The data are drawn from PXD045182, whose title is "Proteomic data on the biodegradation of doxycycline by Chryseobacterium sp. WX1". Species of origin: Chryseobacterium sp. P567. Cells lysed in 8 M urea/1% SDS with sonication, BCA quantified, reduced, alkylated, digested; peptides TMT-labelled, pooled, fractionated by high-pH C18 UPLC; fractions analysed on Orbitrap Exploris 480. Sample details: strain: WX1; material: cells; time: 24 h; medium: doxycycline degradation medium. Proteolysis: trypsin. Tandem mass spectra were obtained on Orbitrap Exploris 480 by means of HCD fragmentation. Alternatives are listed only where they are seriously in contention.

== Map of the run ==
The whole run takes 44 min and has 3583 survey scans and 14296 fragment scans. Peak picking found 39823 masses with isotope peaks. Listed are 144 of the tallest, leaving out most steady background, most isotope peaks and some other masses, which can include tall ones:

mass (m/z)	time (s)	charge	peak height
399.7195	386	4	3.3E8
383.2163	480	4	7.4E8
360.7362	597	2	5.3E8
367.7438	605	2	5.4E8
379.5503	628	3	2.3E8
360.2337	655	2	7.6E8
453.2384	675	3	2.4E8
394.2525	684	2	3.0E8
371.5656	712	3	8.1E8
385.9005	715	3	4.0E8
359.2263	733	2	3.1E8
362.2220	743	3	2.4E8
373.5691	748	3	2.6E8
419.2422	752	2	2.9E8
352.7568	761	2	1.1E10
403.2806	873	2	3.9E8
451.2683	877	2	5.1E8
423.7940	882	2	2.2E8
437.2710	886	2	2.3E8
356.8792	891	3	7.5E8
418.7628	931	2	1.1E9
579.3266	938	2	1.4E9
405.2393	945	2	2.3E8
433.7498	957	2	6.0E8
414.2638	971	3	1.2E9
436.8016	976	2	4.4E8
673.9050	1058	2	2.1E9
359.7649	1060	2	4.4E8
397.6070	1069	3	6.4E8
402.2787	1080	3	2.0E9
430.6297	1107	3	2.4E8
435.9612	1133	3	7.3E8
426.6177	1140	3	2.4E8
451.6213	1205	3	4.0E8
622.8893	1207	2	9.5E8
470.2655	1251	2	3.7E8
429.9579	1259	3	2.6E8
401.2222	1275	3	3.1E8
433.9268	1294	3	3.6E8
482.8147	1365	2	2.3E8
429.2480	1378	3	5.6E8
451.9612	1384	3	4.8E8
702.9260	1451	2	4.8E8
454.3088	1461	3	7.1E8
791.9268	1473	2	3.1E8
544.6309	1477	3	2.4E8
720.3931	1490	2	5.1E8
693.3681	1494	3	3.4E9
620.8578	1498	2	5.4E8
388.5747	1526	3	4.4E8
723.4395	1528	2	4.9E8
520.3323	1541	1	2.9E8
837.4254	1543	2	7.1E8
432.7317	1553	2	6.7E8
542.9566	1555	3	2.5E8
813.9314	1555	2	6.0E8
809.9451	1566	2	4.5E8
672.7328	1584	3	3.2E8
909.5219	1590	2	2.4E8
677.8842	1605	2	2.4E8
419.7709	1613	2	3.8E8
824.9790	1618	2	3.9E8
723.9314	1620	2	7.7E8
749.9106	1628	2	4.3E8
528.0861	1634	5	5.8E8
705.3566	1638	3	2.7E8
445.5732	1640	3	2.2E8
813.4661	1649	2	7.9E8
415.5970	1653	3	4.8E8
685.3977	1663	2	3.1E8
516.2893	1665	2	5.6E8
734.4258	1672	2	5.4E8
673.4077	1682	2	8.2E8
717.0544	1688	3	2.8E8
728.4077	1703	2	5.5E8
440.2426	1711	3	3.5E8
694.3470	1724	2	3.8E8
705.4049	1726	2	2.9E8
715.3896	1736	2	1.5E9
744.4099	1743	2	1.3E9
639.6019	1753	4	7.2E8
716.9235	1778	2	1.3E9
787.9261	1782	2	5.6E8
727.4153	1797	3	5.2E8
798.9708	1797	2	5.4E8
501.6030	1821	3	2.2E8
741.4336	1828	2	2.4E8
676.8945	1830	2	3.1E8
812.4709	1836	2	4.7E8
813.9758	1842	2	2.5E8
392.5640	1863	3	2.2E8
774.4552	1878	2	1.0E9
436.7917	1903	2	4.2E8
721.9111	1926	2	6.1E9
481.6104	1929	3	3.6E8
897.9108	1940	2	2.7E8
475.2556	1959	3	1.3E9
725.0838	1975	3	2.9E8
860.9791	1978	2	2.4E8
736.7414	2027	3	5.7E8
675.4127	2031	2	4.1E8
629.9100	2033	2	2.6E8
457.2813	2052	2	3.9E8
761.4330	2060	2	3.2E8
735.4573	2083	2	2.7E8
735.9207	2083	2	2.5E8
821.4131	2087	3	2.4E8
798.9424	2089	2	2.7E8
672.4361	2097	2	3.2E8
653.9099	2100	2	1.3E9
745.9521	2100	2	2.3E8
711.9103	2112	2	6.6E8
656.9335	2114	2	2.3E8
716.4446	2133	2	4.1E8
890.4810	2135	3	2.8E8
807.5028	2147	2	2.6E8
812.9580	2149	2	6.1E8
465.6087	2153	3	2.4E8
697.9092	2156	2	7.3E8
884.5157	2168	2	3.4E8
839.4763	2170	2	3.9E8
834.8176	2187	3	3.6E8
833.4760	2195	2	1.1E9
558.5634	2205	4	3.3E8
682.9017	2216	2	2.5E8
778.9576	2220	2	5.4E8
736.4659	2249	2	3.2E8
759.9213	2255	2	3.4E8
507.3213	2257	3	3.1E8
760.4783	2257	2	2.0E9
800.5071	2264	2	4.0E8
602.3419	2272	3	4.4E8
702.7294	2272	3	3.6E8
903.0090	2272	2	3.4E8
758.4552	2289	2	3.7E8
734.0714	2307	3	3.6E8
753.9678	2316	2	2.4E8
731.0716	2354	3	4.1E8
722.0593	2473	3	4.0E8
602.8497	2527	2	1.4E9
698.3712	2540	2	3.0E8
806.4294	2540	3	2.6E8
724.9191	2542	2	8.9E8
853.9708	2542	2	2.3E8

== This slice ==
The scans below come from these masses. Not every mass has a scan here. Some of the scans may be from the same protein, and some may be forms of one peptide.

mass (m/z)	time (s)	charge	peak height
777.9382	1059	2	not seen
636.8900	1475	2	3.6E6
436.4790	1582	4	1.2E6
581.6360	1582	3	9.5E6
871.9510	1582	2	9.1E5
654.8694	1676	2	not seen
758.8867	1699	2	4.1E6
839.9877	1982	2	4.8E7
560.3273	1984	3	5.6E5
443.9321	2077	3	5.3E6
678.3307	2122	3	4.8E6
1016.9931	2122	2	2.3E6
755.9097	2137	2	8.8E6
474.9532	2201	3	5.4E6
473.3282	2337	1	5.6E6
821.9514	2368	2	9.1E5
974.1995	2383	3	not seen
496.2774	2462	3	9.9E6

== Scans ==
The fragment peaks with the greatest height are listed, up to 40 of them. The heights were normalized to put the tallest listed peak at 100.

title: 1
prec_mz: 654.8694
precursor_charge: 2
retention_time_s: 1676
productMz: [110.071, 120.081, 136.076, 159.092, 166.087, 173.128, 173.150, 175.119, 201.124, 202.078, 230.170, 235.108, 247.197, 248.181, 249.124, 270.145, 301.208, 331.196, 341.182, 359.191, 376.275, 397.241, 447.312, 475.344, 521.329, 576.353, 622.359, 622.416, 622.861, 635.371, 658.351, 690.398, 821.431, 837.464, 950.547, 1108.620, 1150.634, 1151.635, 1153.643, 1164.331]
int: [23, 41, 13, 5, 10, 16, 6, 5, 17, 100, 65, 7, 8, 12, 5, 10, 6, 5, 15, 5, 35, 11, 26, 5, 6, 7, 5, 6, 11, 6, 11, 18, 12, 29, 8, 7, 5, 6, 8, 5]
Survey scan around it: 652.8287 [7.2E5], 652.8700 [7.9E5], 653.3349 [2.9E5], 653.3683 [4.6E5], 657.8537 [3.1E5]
Peptide call: TVSAIFNEAK(tmt)
How sure: firm
Protein: Protein translocase subunit SecA (secA, A0A411DSH7, Chryseobacterium indologenes)
Peak labels:
120.081: immonium F
173.128: a2
201.124: b2
230.170: tag ion
270.145: b3-H2O
331.196: a4
341.182: b4-H2O
359.191: b4
376.275: y1
447.312: y2
576.353: y3
690.398: y4
837.464: y5
950.547: y6
1108.620: y8

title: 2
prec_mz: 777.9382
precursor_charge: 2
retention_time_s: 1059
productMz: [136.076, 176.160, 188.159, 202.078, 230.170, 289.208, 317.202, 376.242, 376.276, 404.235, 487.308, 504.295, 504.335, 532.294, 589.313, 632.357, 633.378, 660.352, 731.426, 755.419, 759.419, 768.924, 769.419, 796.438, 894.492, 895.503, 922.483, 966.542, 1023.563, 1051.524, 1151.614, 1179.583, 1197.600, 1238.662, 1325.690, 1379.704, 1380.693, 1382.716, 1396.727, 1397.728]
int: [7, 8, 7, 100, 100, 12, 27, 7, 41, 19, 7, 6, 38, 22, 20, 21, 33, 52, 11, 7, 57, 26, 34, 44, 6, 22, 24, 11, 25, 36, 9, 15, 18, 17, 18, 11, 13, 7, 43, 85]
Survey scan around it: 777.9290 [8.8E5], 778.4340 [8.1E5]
Peptide call: (tmt)-SSQGAVYEQK(tmt)
How sure: good
Protein: Protein translocase subunit SecA (secA, A0A411DSH7, Chryseobacterium indologenes)
Peak labels:
136.076: immonium Y
230.170: tag ion
289.208: a1
317.202: b1
376.242: a2
376.276: y1
404.235: b2
487.308: y2-NH3
504.295: a3
504.335: y2
532.294: b3
589.313: b4
632.357: a5
633.378: y3
660.352: b5
731.426: a6
759.419: b6
768.924: precursor-H2O++
769.419: precursor-NH3++
796.438: y4
894.492: a7
895.503: y5
922.483: b7
966.542: y6
1023.563: y7
1051.524: b8
1151.614: y8
1179.583: b9
1238.662: y9

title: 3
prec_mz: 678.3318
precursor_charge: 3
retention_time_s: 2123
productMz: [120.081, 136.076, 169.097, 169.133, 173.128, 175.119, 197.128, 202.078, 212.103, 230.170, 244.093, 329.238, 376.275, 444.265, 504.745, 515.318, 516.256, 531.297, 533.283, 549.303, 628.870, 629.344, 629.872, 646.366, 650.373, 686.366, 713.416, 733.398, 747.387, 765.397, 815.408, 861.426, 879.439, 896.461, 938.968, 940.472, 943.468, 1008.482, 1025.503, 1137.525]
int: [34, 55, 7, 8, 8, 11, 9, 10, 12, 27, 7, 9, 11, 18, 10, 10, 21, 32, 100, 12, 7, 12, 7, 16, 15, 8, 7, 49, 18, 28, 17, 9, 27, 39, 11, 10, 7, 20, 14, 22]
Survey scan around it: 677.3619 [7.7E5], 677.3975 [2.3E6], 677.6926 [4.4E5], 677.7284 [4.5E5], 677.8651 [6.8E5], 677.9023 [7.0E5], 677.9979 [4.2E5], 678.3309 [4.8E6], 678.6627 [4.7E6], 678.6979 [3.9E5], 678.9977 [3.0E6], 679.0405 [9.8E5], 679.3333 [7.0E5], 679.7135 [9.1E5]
Peptide call: (tmt)-VDSFSNEEYSIPNFR
How sure: firm
Protein: Alpha/beta hydrolase (EU348_03955, A0A411DJ82, Chryseobacterium indologenes)
Peak labels:
120.081: immonium F
136.076: immonium Y
175.119: y1
212.103: internal-PN
230.170: tag ion
244.093: internal-NE
329.238: b1
444.265: b2
504.745: y8-NH3++
516.256: y4-NH3
531.297: b3
533.283: y4
629.344: y5-NH3
646.366: y5
733.398: y6
747.387: b5-H2O
765.397: b5
861.426: b6-H2O
879.439: b6
896.461: y7
1008.482: b7
1025.503: y8
1137.525: b8

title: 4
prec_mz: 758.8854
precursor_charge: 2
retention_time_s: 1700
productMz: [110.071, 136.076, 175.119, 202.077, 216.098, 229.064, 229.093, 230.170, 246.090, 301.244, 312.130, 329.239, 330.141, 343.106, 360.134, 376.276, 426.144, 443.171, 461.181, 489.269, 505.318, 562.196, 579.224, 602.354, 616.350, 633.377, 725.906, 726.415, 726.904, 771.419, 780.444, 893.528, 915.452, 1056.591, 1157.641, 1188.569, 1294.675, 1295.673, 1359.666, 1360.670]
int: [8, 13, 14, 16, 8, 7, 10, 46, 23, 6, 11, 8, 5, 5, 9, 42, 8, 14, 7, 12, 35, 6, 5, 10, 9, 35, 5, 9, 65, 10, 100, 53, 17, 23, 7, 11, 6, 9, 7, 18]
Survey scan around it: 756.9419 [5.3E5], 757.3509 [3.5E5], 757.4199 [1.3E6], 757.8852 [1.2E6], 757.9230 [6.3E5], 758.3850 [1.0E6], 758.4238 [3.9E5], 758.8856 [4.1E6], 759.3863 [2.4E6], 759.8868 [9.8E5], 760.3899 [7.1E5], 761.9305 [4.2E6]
Peptide call: MNNTYIFQEK(tmt)
How sure: firm
Protein: Class A beta-lactamase-related serine hydrolase (EU348_13100, A0A411DP40, Chryseobacterium indologenes)
Peak labels:
136.076: immonium Y
216.098: internal-NT
229.064: b2-NH3
229.093: internal-NN
230.170: tag ion
246.090: b2
312.130: internal-NNT-H2O
330.141: internal-NNT
343.106: b3-NH3
360.134: b3
376.276: y1
443.171: b4-H2O
461.181: b4
505.318: y2
616.350: y3-NH3
633.377: y3
780.444: y4
893.528: y5
1056.591: y6
1157.641: y7

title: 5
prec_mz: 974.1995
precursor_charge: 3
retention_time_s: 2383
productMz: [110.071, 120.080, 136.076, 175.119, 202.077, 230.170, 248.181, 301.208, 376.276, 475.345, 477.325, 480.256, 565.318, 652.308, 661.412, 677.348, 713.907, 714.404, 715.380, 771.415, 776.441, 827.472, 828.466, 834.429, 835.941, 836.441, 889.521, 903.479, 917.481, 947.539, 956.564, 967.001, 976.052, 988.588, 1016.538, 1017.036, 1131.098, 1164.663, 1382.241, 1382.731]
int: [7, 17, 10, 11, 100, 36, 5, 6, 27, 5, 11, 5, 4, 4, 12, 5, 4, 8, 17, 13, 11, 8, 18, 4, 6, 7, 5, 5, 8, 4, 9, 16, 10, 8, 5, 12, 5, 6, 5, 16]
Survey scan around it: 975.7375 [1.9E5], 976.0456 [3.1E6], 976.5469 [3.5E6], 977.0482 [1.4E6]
Peptide call: (tmt)-AYTLFEK(tmt)DDEYVVIDGEVK(tmt)
How sure: firm
Protein: Protein translocase subunit SecA (secA, A0A411DSH7, Chryseobacterium indologenes)
Peak labels:
120.080: immonium F
136.076: immonium Y
230.170: tag ion
301.208: b1
376.276: y1
475.345: y2
565.318: b3
661.412: y4
713.907: b8++
771.415: b9++
776.441: y5
835.941: b10++
836.441: b10++ M+1
889.521: y6
917.481: b11++
967.001: b12++
988.588: y7
1016.538: b13++
1017.036: b13++ M+1

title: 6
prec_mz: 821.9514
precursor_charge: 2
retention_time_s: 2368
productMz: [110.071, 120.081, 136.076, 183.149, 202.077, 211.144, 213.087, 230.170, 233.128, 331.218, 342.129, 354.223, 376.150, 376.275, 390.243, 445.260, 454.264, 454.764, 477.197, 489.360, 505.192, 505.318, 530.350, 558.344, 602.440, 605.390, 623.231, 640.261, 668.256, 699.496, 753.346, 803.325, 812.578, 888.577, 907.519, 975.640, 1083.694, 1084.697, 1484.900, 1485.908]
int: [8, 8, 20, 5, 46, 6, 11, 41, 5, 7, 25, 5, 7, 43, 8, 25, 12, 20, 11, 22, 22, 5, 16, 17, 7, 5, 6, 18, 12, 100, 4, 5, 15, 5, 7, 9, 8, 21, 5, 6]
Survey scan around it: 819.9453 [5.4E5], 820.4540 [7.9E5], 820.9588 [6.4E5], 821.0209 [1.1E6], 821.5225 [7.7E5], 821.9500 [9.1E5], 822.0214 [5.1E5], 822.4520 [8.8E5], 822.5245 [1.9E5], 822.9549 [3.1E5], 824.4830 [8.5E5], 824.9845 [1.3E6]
Peptide call: YPDEYYLPIIK(tmt)
How sure: firm
Protein: Oxidoreductase (AOB46_16735, A0A0N0ZT67, Chryseobacterium indologenes)
Peak labels:
136.076: immonium Y
183.149: internal-LP-CO
211.144: internal-LP
213.087: internal-PD
230.170: tag ion
233.128: a2
342.129: internal-PDE
376.150: b3
376.275: y1
477.197: a4
489.360: y2
505.192: b4
602.440: y3
640.261: a5
668.256: b5
699.496: y4
812.578: y5
975.640: y6

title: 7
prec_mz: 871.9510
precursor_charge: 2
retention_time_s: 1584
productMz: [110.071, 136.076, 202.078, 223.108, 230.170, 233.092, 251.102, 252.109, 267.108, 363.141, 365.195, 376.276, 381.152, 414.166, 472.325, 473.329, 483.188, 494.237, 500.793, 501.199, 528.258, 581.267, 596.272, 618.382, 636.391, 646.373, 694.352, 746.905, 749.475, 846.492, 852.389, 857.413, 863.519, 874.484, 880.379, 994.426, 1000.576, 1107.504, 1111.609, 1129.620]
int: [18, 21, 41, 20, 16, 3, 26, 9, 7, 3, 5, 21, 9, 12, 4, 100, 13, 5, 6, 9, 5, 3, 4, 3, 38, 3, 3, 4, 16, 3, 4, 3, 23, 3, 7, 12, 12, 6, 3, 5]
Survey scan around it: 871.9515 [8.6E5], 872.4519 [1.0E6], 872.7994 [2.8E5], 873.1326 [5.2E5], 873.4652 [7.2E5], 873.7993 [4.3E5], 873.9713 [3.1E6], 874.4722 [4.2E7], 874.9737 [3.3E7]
Peptide call: SYYSIEHNIYPK(tmt)
How sure: firm
Protein: arginine deiminase (AOB46_15270, A0A0N0ZUU9, Chryseobacterium indologenes)
Peak labels:
110.071: immonium H
136.076: immonium Y
223.108: a2
230.170: tag ion
233.092: b2-H2O
251.102: b2
252.109: internal-HN
267.108: internal-EH
363.141: internal-EHN-H2O
365.195: internal-HNI
376.276: y1
381.152: internal-EHN
414.166: b3
473.329: y2
483.188: b4-H2O
494.237: internal-IEHN
500.793: y6++
501.199: b4
528.258: internal-HNIY
596.272: b5-H2O
618.382: y3-H2O
636.391: y3
746.905: y10++
749.475: y4
846.492: y5-NH3
852.389: a7
863.519: y5
880.379: b7
994.426: b8
1000.576: y6
1107.504: b9
1111.609: y7-H2O
1129.620: y7

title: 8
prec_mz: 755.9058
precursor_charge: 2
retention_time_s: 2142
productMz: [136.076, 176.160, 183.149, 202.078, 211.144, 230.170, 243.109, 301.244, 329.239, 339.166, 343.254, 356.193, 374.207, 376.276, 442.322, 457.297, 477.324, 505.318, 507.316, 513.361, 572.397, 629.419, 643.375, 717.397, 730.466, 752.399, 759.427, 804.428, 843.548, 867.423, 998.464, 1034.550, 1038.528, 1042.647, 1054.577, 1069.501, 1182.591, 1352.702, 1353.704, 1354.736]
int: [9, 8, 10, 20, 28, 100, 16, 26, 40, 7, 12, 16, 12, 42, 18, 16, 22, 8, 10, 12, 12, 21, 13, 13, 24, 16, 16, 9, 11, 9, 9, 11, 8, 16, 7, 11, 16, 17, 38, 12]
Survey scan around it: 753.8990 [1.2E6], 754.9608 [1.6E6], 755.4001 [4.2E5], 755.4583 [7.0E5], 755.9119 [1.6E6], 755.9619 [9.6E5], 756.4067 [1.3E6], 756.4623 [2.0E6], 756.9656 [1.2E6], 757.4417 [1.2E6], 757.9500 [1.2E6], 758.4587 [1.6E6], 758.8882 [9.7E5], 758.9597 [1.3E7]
Peptide call: (tmt)-VLAMDNMMK(tmt)
How sure: good
Protein: Probable membrane transporter protein (EU348_03665, A0A411DIW7, Chryseobacterium indologenes)
Peak labels:
230.170: tag ion
301.244: a1
329.239: b1
376.276: y1
442.322: b2
507.316: y2
513.361: b3
752.399: y4
759.427: b5
867.423: y5
998.464: y6
1069.501: y7
1182.591: y8

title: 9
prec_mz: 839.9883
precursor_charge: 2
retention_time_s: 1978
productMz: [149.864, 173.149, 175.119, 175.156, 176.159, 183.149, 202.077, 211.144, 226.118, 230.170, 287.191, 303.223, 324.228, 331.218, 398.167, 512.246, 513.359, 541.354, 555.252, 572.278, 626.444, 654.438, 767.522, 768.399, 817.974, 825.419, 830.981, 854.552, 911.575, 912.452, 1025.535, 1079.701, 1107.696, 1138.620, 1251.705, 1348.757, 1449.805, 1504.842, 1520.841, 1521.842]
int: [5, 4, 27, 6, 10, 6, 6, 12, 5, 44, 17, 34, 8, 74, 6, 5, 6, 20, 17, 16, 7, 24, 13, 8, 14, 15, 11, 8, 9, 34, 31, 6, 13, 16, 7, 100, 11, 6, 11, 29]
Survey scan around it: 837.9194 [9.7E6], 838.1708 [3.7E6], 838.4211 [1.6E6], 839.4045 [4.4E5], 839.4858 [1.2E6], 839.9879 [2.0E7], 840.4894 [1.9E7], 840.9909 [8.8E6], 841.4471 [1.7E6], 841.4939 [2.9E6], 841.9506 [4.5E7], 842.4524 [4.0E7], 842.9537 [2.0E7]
Peptide call: (tmt)-TPLIISGPVPQGDR
How sure: firm
Protein: Protein translocase subunit SecA (secA, A0A411DSH7, Chryseobacterium indologenes)
Peak labels:
175.119: y1
183.149: internal-PL-CO
211.144: internal-PL
226.118: internal-PQ
230.170: tag ion
303.223: a1
324.228: internal-PLI
331.218: b1
398.167: internal-PQGD
513.359: a3
541.354: b3
555.252: y5-NH3
572.278: y5
626.444: a4
654.438: b4
767.522: b5
768.399: y7
825.419: y8
830.981: precursor-H2O++
854.552: b6
911.575: b7
912.452: y9
1025.535: y10
1079.701: a9
1107.696: b9
1138.620: y11
1251.705: y12
1348.757: y13
1504.842: b13

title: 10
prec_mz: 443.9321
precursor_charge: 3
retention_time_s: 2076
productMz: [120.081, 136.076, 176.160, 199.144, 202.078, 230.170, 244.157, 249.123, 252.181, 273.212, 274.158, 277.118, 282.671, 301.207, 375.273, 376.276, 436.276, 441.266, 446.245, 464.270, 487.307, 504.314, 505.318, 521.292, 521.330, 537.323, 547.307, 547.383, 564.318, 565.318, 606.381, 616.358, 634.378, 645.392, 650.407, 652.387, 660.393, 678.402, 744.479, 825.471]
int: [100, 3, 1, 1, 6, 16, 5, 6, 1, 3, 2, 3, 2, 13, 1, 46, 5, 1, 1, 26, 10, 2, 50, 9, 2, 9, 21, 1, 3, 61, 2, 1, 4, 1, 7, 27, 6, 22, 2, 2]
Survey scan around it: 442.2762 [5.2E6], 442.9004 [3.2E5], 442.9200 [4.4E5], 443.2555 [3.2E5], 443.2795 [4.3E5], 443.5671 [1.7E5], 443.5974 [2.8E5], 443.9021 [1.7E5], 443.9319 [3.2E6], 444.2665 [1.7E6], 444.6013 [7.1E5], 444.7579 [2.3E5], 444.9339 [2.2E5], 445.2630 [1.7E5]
Against scan 5, the neutral mass is about 1590.80 Da lighter. Shared peaks include scan 5's b1, b3 and y1.
Peptide call: (tmt)-AYTLFEK(tmt)
How sure: good
Protein: Protein translocase subunit SecA (secA, A0A411DSH7, Chryseobacterium indologenes)
Peak labels:
120.081: immonium F
136.076: immonium Y
230.170: tag ion
244.157: y2-H2O++
249.123: internal-FE-CO
273.212: a1
277.118: internal-FE
301.207: b1
376.276: y1
436.276: a2
464.270: b2
487.307: y2-H2O
505.318: y2
537.323: a3
547.307: b3-H2O
565.318: b3
634.378: y3-H2O
650.407: a4
652.387: y3
660.393: b4-H2O
678.402: b4
825.471: b5

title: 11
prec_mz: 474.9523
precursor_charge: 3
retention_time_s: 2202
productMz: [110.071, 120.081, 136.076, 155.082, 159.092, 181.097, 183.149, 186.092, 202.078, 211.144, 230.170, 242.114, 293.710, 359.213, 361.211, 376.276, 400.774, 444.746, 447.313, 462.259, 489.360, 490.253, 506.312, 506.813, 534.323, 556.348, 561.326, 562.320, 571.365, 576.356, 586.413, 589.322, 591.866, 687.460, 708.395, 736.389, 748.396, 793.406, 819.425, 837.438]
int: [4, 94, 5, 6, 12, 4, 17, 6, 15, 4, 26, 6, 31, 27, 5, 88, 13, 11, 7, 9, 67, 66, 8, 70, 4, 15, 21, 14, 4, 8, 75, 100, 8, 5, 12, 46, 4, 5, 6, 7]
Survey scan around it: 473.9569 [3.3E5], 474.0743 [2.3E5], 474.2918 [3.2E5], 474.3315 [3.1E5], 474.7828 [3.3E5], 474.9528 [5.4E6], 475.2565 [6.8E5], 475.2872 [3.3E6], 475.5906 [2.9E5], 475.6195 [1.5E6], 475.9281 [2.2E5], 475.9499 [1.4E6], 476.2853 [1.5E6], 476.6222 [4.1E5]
Peptide call: (tmt)-EMVFTPLK(tmt)
How sure: firm
Protein: Class A beta-lactamase-related serine hydrolase (EU348_13100, A0A411DP40, Chryseobacterium indologenes)
Peak labels:
120.081: immonium F
183.149: internal-PL-CO
211.144: internal-PL
230.170: tag ion
293.710: y3++
359.213: b1
376.276: y1
462.259: a2
489.360: y2
490.253: b2
561.326: a3
586.413: y3
589.322: b3
687.460: y4
708.395: a4
736.389: b4
819.425: b5-H2O
837.438: b5

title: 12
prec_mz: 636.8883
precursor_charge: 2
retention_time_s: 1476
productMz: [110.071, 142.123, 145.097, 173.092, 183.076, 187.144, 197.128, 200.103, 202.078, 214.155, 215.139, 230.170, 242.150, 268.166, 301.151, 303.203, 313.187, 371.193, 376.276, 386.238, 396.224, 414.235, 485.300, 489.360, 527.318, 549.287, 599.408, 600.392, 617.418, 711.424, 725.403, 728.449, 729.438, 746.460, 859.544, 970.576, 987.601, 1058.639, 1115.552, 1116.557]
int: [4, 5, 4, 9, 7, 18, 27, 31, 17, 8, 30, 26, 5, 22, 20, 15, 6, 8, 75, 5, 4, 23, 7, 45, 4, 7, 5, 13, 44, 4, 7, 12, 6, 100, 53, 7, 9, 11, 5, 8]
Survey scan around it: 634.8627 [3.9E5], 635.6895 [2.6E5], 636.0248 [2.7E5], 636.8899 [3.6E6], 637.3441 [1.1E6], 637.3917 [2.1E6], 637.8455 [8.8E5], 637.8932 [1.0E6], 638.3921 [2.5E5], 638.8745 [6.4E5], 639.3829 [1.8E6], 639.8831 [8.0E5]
Peptide call: ITAQIEQIK(tmt)
How sure: firm
Protein: Protein translocase subunit SecA (secA, A0A411DSH7, Chryseobacterium indologenes)
Peak labels:
145.097: internal-TA-CO
173.092: internal-TA
187.144: a2
197.128: b2-H2O
200.103: internal-AQ
214.155: internal-QI-CO
215.139: b2
230.170: tag ion
242.150: internal-QI
268.166: b3-H2O
301.151: internal-TAQ
313.187: internal-AQI
371.193: internal-QIE
376.276: y1
386.238: a4
396.224: b4-H2O
414.235: b4
485.300: y6-H2O++
489.360: y2
527.318: b5
599.408: y3-H2O
600.392: y3-NH3
617.418: y3
728.449: y4-H2O
729.438: y4-NH3
746.460: y4
859.544: y5
970.576: y6-NH3
987.601: y6
1058.639: y7

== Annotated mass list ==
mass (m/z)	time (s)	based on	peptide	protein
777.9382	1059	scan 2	(tmt)-SSQGAVYEQK(tmt)	secA
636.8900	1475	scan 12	ITAQIEQIK(tmt)	secA
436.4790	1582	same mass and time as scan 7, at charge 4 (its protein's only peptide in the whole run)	SYYSIEHNIYPK(tmt)	arginine deiminase (A0A0N0ZUU9) (rests on one peptide)
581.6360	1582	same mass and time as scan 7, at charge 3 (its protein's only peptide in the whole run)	SYYSIEHNIYPK(tmt)	arginine deiminase (A0A0N0ZUU9) (rests on one peptide)
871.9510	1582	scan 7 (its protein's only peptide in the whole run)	SYYSIEHNIYPK(tmt)	arginine deiminase (A0A0N0ZUU9) (rests on one peptide)
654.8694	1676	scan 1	TVSAIFNEAK(tmt)	secA
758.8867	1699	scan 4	MNNTYIFQEK(tmt)	Class A beta-lactamase-related serine hydrolase (A0A411DP40)
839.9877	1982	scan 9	(tmt)-TPLIISGPVPQGDR	secA
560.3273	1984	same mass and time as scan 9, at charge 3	(tmt)-TPLIISGPVPQGDR	secA
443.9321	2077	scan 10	(tmt)-AYTLFEK(tmt)	secA
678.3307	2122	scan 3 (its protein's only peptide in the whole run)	(tmt)-VDSFSNEEYSIPNFR	Alpha/beta hydrolase (A0A411DJ82) (rests on one peptide)
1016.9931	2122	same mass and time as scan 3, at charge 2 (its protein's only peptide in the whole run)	(tmt)-VDSFSNEEYSIPNFR	Alpha/beta hydrolase (A0A411DJ82) (rests on one peptide)
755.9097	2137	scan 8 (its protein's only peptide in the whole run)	(tmt)-VLAMDNMMK(tmt)	Probable membrane transporter protein (A0A411DIW7) (rests on one peptide)
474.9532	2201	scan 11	(tmt)-EMVFTPLK(tmt)	Class A beta-lactamase-related serine hydrolase (A0A411DP40)
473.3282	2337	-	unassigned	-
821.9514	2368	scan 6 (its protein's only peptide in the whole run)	YPDEYYLPIIK(tmt)	Oxidoreductase (A0A0N0ZT67) (rests on one peptide)
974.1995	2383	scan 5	(tmt)-AYTLFEK(tmt)DDEYVVIDGEVK(tmt)	secA
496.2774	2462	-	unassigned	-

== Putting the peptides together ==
- Scans 1, 2, 5, 9, 10 and 12: 6 peptides of Protein translocase subunit SecA (secA, A0A411DSH7, Chryseobacterium indologenes). These scans cover residues 63-71, 313-326, 346-355, 498-516 and 979-988 of its 1024 residues.
- Scans 4 and 11: 2 peptides of Class A beta-lactamase-related serine hydrolase (EU348_13100, A0A411DP40, Chryseobacterium indologenes). These scans cover residues 240-257 of its 420 residues.